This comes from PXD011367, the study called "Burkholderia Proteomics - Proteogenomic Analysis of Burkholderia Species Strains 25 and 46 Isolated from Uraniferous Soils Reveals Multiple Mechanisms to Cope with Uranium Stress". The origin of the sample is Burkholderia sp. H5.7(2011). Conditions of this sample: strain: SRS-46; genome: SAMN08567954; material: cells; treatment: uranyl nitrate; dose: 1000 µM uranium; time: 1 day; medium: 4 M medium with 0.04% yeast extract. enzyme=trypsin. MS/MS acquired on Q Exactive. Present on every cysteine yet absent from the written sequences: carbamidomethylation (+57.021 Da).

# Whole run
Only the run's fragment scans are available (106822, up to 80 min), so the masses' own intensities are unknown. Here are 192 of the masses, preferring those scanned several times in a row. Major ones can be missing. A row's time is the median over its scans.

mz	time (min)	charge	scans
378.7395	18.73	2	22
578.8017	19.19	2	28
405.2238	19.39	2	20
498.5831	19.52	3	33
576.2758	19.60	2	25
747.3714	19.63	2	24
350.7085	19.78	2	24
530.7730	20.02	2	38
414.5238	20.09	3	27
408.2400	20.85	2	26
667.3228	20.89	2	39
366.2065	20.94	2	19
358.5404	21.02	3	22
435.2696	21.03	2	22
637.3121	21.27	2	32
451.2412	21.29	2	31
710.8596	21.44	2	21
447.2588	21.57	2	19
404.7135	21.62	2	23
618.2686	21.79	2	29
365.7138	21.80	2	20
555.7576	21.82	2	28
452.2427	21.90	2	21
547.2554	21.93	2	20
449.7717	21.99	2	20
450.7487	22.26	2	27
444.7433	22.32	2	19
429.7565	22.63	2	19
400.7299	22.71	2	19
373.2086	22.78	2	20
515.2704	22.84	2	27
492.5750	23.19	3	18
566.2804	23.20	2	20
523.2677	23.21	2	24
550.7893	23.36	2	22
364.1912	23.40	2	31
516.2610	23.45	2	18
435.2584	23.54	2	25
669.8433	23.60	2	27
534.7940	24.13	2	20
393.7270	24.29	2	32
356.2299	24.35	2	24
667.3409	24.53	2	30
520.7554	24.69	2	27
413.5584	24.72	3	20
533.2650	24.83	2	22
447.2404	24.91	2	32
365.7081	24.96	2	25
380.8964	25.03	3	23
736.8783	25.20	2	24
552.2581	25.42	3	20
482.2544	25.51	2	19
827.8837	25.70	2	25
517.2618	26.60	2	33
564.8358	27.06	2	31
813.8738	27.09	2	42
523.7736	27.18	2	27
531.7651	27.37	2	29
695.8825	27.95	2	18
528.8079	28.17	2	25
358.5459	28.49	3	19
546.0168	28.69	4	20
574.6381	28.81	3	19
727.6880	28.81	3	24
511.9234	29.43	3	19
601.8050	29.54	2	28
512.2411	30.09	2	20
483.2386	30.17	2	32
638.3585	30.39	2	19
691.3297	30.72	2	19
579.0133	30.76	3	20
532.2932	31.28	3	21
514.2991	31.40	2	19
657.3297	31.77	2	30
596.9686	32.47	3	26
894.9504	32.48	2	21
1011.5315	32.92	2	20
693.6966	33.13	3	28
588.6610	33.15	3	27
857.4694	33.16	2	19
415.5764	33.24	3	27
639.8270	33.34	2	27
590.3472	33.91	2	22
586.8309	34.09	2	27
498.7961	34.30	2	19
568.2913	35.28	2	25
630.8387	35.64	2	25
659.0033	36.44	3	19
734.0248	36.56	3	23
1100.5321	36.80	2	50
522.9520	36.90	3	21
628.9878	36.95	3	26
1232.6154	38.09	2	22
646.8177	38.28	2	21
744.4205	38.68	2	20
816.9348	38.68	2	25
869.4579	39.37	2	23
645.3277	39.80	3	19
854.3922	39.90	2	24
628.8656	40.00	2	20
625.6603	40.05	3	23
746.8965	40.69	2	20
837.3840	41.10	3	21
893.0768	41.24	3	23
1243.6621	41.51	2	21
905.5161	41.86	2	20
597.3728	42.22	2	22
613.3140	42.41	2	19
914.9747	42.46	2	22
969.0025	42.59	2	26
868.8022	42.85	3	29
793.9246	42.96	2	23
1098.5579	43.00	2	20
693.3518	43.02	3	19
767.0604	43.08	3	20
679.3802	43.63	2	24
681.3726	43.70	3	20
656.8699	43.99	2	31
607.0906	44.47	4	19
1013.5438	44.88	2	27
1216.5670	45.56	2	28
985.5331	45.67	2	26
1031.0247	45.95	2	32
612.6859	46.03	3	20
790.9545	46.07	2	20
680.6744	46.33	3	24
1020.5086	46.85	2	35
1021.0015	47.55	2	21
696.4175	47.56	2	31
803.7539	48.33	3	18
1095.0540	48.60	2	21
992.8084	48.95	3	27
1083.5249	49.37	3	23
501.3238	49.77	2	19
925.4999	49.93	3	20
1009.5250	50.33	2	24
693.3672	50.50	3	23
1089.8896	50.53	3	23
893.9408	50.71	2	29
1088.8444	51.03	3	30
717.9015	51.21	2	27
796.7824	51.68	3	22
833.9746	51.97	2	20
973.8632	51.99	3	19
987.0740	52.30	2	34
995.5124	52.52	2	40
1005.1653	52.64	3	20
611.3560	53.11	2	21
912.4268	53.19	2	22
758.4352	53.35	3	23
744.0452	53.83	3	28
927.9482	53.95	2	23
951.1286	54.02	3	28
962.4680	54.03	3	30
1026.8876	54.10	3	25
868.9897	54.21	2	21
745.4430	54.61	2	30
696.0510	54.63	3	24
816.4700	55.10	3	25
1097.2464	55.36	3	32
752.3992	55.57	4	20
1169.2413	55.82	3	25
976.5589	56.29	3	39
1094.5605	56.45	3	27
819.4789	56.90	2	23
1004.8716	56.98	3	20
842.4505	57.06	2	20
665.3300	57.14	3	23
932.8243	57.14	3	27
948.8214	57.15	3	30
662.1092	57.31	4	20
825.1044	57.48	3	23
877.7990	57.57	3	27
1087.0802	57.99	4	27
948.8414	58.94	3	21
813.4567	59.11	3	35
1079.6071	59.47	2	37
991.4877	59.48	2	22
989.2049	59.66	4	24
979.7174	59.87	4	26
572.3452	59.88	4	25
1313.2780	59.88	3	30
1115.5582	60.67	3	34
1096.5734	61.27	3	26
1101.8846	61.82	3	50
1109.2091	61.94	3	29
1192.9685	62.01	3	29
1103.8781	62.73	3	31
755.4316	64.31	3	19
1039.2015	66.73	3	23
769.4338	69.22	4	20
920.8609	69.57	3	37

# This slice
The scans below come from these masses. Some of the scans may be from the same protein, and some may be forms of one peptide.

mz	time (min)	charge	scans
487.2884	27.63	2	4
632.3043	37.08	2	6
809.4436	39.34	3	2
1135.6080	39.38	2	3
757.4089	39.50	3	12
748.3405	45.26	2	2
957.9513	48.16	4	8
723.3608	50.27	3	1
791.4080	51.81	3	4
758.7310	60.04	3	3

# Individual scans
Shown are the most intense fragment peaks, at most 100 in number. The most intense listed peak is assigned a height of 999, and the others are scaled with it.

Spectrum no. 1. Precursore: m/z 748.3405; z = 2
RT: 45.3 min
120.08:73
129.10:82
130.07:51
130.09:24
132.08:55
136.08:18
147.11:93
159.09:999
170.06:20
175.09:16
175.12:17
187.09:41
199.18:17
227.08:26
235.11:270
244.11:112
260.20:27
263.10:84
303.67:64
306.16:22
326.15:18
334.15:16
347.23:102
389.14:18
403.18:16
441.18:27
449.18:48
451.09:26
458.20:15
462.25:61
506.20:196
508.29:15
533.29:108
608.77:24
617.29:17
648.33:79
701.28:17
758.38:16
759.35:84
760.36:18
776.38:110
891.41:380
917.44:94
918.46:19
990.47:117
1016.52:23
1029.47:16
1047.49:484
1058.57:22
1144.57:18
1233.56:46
Explained peaks: [(120.08, "immonium F"), (129.10, "y1-H2O"), (130.09, "y1-NH3"), (147.11, "y1"), (159.09, "immonium W"), (235.11, "a2"), (260.20, "y2"), (263.10, "b2"), (306.16, "int FW-CO"), (334.15, "int FW"), (347.23, "y3"), (449.18, "b3"), (458.20, "int WGVD"), (462.25, "y4"), (506.20, "b4"), (533.29, "y5"), (608.77, "y11-NH3++"), (617.29, "y11++"), (648.33, "y6"), (759.35, "y7-NH3"), (776.38, "y7"), (891.41, "y8"), (990.47, "y9"), (1047.49, "y10")]
Rank 1: DFWGVDQDADSLK (prob. 0.99)

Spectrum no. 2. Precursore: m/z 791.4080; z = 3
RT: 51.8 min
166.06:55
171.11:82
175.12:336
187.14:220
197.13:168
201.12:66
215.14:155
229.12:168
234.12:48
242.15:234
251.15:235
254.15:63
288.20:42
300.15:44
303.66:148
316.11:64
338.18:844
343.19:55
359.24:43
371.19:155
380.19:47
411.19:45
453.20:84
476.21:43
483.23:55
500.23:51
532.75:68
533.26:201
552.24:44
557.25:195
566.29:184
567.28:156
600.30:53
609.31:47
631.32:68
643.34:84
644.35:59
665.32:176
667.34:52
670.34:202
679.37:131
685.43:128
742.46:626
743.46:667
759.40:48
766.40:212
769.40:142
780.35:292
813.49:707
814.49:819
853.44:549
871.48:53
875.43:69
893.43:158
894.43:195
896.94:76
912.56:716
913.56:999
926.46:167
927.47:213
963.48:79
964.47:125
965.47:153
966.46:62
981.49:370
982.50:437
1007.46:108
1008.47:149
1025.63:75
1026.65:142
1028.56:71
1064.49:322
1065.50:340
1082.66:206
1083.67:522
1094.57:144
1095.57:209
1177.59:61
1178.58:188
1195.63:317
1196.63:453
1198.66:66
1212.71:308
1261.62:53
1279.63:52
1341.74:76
Explained peaks: -
Rank 1: unidentified

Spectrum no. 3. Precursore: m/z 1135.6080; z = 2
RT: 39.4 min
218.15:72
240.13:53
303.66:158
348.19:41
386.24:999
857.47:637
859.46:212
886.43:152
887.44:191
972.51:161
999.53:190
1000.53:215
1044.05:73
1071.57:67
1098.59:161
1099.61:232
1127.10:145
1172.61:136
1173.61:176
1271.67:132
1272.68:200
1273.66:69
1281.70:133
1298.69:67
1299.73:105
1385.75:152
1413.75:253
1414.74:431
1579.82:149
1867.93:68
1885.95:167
Explained peaks: [(218.15, "y2"), (240.13, "int PAA"), (348.19, "b3"), (386.24, "y4"), (857.47, "y9"), (886.43, "b9"), (972.51, "y10"), (999.53, "b10"), (1000.53, "b10 isotope"), (1071.57, "y11"), (1098.59, "b11"), (1127.10, "precursor-NH3++"), (1172.61, "y12"), (1173.61, "y12 isotope"), (1271.67, "y13"), (1272.68, "y13 isotope"), (1298.69, "b13"), (1385.75, "a14"), (1413.75, "b14"), (1414.74, "b14 isotope"), (1579.82, "b16-H2O")]
Rank 1: IAYTATAGHLVTVDPSSSLPAAK (prob. 0.90)

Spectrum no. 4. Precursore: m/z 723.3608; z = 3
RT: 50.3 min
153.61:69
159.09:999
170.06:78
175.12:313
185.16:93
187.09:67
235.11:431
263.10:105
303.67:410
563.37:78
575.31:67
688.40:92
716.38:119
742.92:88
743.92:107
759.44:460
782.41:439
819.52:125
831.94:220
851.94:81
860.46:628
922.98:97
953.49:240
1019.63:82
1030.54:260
Compared with scan 1, the neutral mass is about 672.39 Da heavier. Shared peaks include scan 1's b2. Shifted by that mass, divided by the ion's charge: that scan's y1 to 819.52 (y6 here), y3 to 1019.63 (y8 here), y11++ to 953.49 (y16++ here).
Explained peaks: [(159.09, "immonium W"), (175.12, "y1"), (235.11, "a2"), (263.10, "b2"), (563.37, "y4"), (716.38, "y12-NH3++"), (782.41, "y13++"), (819.52, "y6"), (831.94, "y14++"), (851.94, "y15-NH3++"), (860.46, "y15++"), (953.49, "y16++"), (1019.63, "y8")]
Rank 1: DFWGVDQDADSLKQFIKR (prob. 0.90)

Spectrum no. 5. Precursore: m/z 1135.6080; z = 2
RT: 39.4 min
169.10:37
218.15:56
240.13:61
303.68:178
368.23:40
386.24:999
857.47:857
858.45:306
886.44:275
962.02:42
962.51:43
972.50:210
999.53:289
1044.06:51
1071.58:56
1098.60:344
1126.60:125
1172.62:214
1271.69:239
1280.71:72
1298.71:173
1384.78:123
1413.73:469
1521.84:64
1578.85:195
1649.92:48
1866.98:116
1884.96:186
Same precursor as scan 3 and at about the same time. Recurring here: scan 3's b14, y2, y4, y9, y10, y11, y12 and y13.
Explained peaks: [(169.10, "int PA"), (218.15, "y2"), (240.13, "int PAA"), (368.23, "y4-H2O"), (386.24, "y4"), (857.47, "y9"), (858.45, "a9"), (886.44, "b9"), (962.02, "y20++"), (972.50, "y10"), (999.53, "b10"), (1071.58, "y11"), (1098.60, "b11"), (1126.60, "precursor-H2O++"), (1172.62, "y12"), (1271.69, "y13"), (1280.71, "b13-H2O"), (1298.71, "b13"), (1384.78, "y14"), (1413.73, "b14"), (1521.84, "y15"), (1578.85, "y16"), (1866.98, "b19-H2O"), (1884.96, "b19")]
Rank 1: IAYTATAGHLVTVDPSSSLPAAK (prob. 0.99)

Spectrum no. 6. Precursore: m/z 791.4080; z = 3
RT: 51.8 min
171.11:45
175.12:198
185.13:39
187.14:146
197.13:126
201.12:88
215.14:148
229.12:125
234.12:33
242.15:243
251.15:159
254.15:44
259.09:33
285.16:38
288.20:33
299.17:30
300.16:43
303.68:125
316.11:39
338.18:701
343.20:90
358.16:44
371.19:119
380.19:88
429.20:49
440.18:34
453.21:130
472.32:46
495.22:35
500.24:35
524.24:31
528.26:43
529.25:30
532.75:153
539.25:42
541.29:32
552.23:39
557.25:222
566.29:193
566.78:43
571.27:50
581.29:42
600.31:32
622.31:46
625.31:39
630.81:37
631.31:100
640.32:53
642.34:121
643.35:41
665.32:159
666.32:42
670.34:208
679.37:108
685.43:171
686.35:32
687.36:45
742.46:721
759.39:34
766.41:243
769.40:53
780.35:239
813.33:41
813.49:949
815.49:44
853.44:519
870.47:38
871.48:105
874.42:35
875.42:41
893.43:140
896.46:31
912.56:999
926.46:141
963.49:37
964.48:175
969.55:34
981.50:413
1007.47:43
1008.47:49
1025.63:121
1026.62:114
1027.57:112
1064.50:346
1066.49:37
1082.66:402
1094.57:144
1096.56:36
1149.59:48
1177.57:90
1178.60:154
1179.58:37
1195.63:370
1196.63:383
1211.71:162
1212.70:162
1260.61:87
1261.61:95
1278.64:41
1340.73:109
Explained peaks: -
Rank 1: no confident match

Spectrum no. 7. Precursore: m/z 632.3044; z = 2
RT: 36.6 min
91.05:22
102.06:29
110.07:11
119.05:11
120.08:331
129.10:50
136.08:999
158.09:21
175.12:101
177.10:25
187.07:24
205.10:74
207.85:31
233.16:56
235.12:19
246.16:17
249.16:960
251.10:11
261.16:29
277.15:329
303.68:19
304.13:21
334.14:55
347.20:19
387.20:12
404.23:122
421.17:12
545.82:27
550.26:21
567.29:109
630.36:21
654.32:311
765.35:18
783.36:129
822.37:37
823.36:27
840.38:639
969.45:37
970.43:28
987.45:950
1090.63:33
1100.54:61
Explained peaks: [(102.06, "immonium E"), (120.08, "immonium F"), (136.08, "immonium Y"), (158.09, "y1-NH3"), (175.12, "y1"), (177.10, "int FG-CO"), (187.07, "int GE"), (205.10, "int FG"), (233.16, "int LF-CO"), (246.16, "y2"), (249.16, "a2"), (251.10, "int SY"), (261.16, "int LF"), (277.15, "b2"), (334.14, "int FGE"), (347.20, "y3"), (387.20, "y4-NH3"), (404.23, "y4"), (421.17, "int FGES"), (550.26, "y5-NH3"), (567.29, "y5"), (654.32, "y6"), (765.35, "y7-H2O"), (783.36, "y7"), (822.37, "y8-H2O"), (823.36, "y8-NH3"), (840.38, "y8"), (969.45, "y9-H2O"), (970.43, "y9-NH3"), (987.45, "y9"), (1100.54, "y10")]
Rank 1: YLFGESYGTAR (prob. 0.99)

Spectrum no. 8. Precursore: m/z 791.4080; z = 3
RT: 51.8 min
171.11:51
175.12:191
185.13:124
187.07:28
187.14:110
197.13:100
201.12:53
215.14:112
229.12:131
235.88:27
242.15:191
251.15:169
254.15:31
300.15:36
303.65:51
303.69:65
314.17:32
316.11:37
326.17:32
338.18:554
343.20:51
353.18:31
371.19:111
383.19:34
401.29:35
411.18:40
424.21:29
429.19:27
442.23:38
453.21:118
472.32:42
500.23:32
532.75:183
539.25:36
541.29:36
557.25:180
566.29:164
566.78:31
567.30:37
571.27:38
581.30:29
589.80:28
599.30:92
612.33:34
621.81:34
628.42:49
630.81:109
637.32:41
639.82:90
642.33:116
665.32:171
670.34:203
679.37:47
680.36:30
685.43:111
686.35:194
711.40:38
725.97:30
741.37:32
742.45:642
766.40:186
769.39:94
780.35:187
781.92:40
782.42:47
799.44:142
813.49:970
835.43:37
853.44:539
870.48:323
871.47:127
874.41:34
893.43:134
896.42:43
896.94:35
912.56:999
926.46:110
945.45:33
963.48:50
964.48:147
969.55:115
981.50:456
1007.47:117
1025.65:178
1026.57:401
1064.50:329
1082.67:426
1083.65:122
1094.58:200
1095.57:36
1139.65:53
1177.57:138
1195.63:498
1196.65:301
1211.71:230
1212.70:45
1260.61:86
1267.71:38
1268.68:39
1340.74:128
Explained peaks: [(175.12, "y1"), (251.15, "b2"), (316.11, "int ED(me)G"), (338.18, "y2"), (343.20, "int TLQ"), (442.23, "int VDLN"), (453.21, "y3"), (532.75, "b10++"), (566.29, "y4"), (589.80, "y10-NH3++"), (630.81, "b12-H2O++"), (639.82, "b12++"), (665.32, "b6"), (679.37, "y5"), (766.40, "y6"), (780.35, "b7"), (835.43, "y7-H2O"), (853.44, "y7"), (893.43, "b8"), (963.48, "y8-H2O"), (964.48, "y8-NH3"), (981.50, "y8"), (1007.47, "b9"), (1064.50, "b10"), (1094.58, "y9"), (1177.57, "b11"), (1195.63, "y10"), (1260.61, "b12-H2O")]
Rank 1: LHED(me)GVDLNGITLQSSILDYR (prob. 0.55); alternatively LHE(me)DGVDLNGITLQSSILDYR (prob. 0.35)

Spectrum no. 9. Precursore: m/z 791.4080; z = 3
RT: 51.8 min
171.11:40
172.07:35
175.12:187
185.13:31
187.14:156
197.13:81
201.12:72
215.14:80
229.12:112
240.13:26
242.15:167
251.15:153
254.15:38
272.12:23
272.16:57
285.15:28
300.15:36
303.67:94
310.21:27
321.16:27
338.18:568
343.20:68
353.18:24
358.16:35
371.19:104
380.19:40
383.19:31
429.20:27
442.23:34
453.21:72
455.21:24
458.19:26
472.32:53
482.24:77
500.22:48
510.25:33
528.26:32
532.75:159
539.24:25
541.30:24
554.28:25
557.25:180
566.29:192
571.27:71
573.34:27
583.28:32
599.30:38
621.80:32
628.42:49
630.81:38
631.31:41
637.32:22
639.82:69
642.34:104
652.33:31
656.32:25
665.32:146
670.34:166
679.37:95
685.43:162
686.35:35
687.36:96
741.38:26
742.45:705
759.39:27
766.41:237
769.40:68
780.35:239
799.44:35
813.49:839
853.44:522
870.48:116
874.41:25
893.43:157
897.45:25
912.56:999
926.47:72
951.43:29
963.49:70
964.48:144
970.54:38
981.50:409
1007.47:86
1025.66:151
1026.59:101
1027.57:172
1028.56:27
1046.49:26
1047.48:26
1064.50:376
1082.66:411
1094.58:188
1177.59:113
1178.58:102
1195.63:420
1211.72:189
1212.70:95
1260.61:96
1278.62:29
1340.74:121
Explained peaks: -
Rank 1: no confident match

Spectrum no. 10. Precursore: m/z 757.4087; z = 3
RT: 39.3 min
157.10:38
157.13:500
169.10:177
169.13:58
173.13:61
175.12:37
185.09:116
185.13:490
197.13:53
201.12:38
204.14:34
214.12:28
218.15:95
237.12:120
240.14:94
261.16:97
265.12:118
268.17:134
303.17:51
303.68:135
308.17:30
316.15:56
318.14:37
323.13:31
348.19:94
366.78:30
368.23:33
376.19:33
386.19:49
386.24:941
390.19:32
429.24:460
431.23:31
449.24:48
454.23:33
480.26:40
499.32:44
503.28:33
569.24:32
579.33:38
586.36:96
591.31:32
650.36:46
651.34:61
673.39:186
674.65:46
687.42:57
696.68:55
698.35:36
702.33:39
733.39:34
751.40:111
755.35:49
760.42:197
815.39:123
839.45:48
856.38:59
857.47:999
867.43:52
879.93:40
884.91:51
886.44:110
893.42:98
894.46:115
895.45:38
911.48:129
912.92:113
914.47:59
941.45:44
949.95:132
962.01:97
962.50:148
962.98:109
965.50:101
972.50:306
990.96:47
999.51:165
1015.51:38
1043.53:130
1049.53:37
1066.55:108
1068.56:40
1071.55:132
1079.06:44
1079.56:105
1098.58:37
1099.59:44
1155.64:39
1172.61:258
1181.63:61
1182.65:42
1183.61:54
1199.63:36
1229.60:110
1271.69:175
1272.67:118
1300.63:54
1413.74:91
Same neutral mass as scan 3, at another charge and at about the same time. Recurring here: that scan's b11, b14, y2, y4, y9, y10, y11 and y12.
Explained peaks: [(157.10, "int PS-CO"), (157.13, "a2"), (169.10, "int PA"), (185.09, "int PS"), (185.13, "b2"), (201.12, "y2-NH3"), (218.15, "y2"), (237.12, "int YT-CO"), (240.14, "int PAA"), (265.12, "int YT"), (308.17, "int GHL"), (316.15, "int TVD"), (348.19, "b3"), (368.23, "y4-H2O"), (386.24, "y4"), (429.24, "y9++"), (431.23, "b4-H2O"), (449.24, "b4"), (499.32, "y5"), (586.36, "y6"), (591.31, "b12-H2O++"), (673.39, "y7"), (751.40, "precursor-H2O+++"), (760.42, "y8"), (839.45, "y9-H2O"), (857.47, "y9"), (886.44, "b9"), (911.48, "y19++"), (962.01, "y20++"), (972.50, "y10"), (999.51, "b10"), (1043.53, "y21++"), (1071.55, "y11"), (1079.06, "y22++"), (1079.56, "y22++ isotope"), (1098.58, "b11"), (1172.61, "y12"), (1181.63, "b12-H2O"), (1199.63, "b12"), (1271.69, "y13"), (1413.74, "b14")]
Rank 1: IAYTATAGHLVTVDPSSSLPAAK (prob. 0.99)

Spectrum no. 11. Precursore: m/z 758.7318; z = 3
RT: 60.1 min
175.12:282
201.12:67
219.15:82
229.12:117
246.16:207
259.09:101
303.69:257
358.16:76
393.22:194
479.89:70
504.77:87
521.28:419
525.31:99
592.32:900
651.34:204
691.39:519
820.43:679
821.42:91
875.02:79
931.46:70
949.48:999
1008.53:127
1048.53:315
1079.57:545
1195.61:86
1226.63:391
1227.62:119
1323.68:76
Explained peaks: [(175.12, "y1"), (201.12, "int DL-CO"), (229.12, "int DL"), (246.16, "y2"), (358.16, "int VEE"), (393.22, "y3"), (521.28, "y4"), (525.31, "b6"), (592.32, "y5"), (691.39, "y6"), (820.43, "y7"), (931.46, "y8-H2O"), (949.48, "y8"), (1008.53, "b11"), (1048.53, "y9"), (1079.57, "b12"), (1195.61, "y10"), (1226.63, "b13"), (1323.68, "y12")]
Rank 1: LGVSPAPTDLGAFVEEVAQFAR (prob. 0.99)

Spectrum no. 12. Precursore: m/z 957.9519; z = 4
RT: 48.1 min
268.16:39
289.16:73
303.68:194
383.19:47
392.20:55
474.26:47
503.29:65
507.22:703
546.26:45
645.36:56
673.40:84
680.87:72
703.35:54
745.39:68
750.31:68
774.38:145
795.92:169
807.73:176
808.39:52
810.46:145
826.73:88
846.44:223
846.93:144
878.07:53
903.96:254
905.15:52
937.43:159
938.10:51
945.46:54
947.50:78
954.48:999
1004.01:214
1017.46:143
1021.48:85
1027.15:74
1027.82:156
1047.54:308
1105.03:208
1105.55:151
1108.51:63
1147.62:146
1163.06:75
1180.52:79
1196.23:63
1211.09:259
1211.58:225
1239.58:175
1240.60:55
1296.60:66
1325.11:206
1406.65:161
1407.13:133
Explained peaks: [(268.16, "int PVA"), (289.16, "y3"), (383.19, "int DPVA"), (392.20, "int PFF"), (474.26, "y9++"), (503.29, "y5"), (507.22, "int PFFD"), (645.36, "y13++"), (673.40, "y7"), (680.87, "y14++"), (745.39, "y15++"), (750.31, "b6"), (795.92, "y16++"), (807.73, "y24+++"), (810.46, "y8"), (826.73, "y25+++"), (846.44, "y17++"), (903.96, "y18++"), (938.10, "y28+++"), (947.50, "y9"), (954.48, "y19++"), (1004.01, "y20++"), (1017.46, "b9"), (1027.15, "y31+++"), (1047.54, "y21++"), (1105.03, "y22++"), (1147.62, "y11"), (1180.52, "b10"), (1211.09, "y24++"), (1239.58, "y25++"), (1296.60, "y26++"), (1325.11, "y27++"), (1406.65, "y28++")]
Rank 1: DQPFFDPVAYGNGPDDSVTDTTEAAAVTHHAVTIGGR (prob. 0.99)

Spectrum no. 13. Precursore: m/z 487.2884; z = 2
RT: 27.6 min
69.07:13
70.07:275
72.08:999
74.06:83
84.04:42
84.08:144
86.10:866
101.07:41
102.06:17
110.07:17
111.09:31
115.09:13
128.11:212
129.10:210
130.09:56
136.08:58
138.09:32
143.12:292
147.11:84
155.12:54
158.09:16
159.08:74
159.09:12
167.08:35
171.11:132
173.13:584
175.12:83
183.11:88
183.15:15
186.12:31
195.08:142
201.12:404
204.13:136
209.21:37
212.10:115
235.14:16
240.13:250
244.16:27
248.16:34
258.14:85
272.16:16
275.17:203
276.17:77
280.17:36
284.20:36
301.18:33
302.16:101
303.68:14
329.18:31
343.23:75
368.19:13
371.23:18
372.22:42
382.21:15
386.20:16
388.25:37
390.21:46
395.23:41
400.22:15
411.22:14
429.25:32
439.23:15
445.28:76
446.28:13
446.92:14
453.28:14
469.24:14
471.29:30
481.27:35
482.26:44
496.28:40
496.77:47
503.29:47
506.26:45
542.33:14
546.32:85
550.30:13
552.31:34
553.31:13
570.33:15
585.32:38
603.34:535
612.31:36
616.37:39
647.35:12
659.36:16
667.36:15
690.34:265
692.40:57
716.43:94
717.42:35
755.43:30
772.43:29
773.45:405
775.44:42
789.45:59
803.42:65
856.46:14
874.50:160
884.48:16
Explained peaks: [(72.08, "immonium V"), (74.06, "immonium T"), (84.08, "immonium K-NH3"), (86.10, "immonium L/I"), (129.10, "y1-H2O"), (130.09, "y1-NH3"), (143.12, "int GI-CO"), (147.11, "y1"), (159.08, "int TG"), (171.11, "int GI"), (173.13, "a2"), (183.11, "b2-H2O"), (186.12, "y2-H2O"), (201.12, "b2"), (204.13, "y2"), (240.13, "b3-H2O"), (258.14, "b3"), (272.16, "int TGI"), (275.17, "y3"), (329.18, "int TGIG"), (343.23, "a4"), (371.23, "b4"), (388.25, "y4"), (445.28, "y5"), (546.32, "y6"), (603.34, "y7"), (716.43, "y8"), (755.43, "y9-H2O"), (773.45, "y9"), (874.50, "y10")]
Rank 1: VTGIGTGIAGK (prob. 0.99)

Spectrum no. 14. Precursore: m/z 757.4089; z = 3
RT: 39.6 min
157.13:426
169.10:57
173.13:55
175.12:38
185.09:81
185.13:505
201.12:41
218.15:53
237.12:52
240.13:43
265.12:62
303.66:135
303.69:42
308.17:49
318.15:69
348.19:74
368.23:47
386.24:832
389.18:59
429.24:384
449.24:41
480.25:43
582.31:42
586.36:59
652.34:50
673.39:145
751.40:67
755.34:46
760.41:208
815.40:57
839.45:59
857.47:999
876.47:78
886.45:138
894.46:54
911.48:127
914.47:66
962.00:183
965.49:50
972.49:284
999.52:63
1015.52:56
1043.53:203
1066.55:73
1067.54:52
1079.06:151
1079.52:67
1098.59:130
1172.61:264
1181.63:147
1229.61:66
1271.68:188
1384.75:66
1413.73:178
Same precursor as scan 10 and at about the same time. Shared peaks include scan 10's y9++, y10, y12, y13, y19++, y20++, y21++ and y22++.
Explained peaks: [(157.13, "a2"), (169.10, "int PA"), (185.09, "int PS"), (185.13, "b2"), (201.12, "y2-NH3"), (218.15, "y2"), (237.12, "int YT-CO"), (240.13, "int PAA"), (265.12, "int YT"), (308.17, "int GHL"), (348.19, "b3"), (368.23, "y4-H2O"), (386.24, "y4"), (429.24, "y9++"), (449.24, "b4"), (586.36, "y6"), (673.39, "y7"), (751.40, "precursor-H2O+++"), (760.41, "y8"), (839.45, "y9-H2O"), (857.47, "y9"), (886.45, "b9"), (911.48, "y19++"), (962.00, "y20++"), (972.49, "y10"), (999.52, "b10"), (1043.53, "y21++"), (1079.06, "y22++"), (1098.59, "b11"), (1172.61, "y12"), (1181.63, "b12-H2O"), (1271.68, "y13"), (1384.75, "y14"), (1413.73, "b14")]
Rank 1: IAYTATAGHLVTVDPSSSLPAAK (prob. 0.99)

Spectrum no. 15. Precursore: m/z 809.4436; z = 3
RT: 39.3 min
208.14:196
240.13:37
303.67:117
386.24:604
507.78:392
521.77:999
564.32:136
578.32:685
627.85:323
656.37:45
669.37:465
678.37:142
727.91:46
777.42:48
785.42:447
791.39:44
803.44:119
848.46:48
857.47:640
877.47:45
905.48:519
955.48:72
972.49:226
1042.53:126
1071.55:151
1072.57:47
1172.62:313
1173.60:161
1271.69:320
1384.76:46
Compared with scan 14, this peptide measures about 156.10 Da heavier. Shared peaks include scan 14's y4, y9, y10, y12, y13 and y14.
Explained peaks: [(240.13, "int PAA"), (386.24, "y4"), (521.77, "b10++"), (578.32, "b11++"), (627.85, "b12++"), (656.37, "y7-NH3"), (669.37, "b13-H2O++"), (678.37, "b13++"), (727.91, "b14++"), (777.42, "b7"), (785.42, "b15++"), (803.44, "precursor-H2O+++"), (848.46, "b8"), (857.47, "y9"), (877.47, "b17++"), (905.48, "b9"), (955.48, "y10-NH3"), (972.49, "y10"), (1042.53, "b10"), (1071.55, "y11"), (1172.62, "y12"), (1271.69, "y13"), (1384.76, "y14")]
Rank 1: RIAYTATAGHLVTVDPSSSLPAAK (prob. 0.90)

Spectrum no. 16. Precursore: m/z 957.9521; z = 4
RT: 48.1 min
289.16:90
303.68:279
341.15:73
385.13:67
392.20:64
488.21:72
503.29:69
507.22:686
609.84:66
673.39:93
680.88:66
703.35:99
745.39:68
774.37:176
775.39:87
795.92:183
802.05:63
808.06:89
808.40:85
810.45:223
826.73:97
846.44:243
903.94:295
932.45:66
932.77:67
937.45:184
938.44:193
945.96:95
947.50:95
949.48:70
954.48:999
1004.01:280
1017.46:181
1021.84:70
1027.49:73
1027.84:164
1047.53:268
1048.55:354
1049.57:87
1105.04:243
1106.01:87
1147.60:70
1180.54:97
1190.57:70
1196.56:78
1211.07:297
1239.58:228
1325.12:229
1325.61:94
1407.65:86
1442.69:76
Same precursor as scan 12 and at about the same time. Recurring here: that scan's y19++, y20++, y21++, y22++, y24++, y25++, y25+++ and y27++.
Explained peaks: [(289.16, "y3"), (341.15, "b3"), (385.13, "int GPDD"), (488.21, "b4"), (503.29, "y5"), (507.22, "int PFFD"), (609.84, "y12++"), (673.39, "y7"), (680.88, "y14++"), (745.39, "y15++"), (775.39, "y23+++"), (795.92, "y16++"), (810.45, "y8"), (826.73, "y25+++"), (846.44, "y17++"), (903.94, "y18++"), (945.96, "y19-NH3++"), (947.50, "y9"), (954.48, "y19++"), (1004.01, "y20++"), (1017.46, "b9"), (1047.53, "y21++"), (1048.55, "y10"), (1105.04, "y22++"), (1180.54, "b10"), (1211.07, "y24++"), (1239.58, "y25++"), (1325.12, "y27++")]
Rank 1: DQPFFDPVAYGNGPDDSVTDTTEAAAVTHHAVTIGGR (prob. 0.99)

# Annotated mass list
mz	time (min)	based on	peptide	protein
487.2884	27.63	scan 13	VTGIGTGIAGK	a variant or close relative of Peptidase S1 (A0ABD6Q1T4)
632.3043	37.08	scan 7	YLFGESYGTAR	Peptidase S1 (A0ABD6Q1T4)
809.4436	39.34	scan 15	RIAYTATAGHLVTVDPSSSLPAAK	a variant or close relative of Peptidase S1 (A0ABD6Q1T4)
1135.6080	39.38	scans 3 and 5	IAYTATAGHLVTVDPSSSLPAAK	a variant or close relative of Peptidase S1 (A0ABD6Q1T4)
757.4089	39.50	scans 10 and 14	IAYTATAGHLVTVDPSSSLPAAK	a variant or close relative of Peptidase S1 (A0ABD6Q1T4)
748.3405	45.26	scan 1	DFWGVDQDADSLK	Peptidase S1 (A0ABD6Q1T4) (or a close relative)
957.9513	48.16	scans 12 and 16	DQPFFDPVAYGNGPDDSVTDTTEAAAVTHHAVTIGGR	Peptidase S1 (A0ABD6Q1T4)
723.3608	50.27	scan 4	DFWGVDQDADSLKQFIKR	Peptidase S1 (A0ABD6Q1T4) (or a close relative)
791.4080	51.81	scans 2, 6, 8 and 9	LHED(me)GVDLNGITLQSSILDYR (site uncertain)	Peptidase S1 (A0ABD6Q1T4)
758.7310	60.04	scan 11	LGVSPAPTDLGAFVEEVAQFAR	Peptidase S1 (A0ABD6Q1T4)

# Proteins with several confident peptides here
- Scans 1, 3, 4, 5, 7, 8, 10, 11, 12, 13, 14, 15 and 16: 9 peptides of Peptidase S1 (BGV66_17875, A0ABD6Q1T4, Burkholderia ubonensis) or of its close relatives.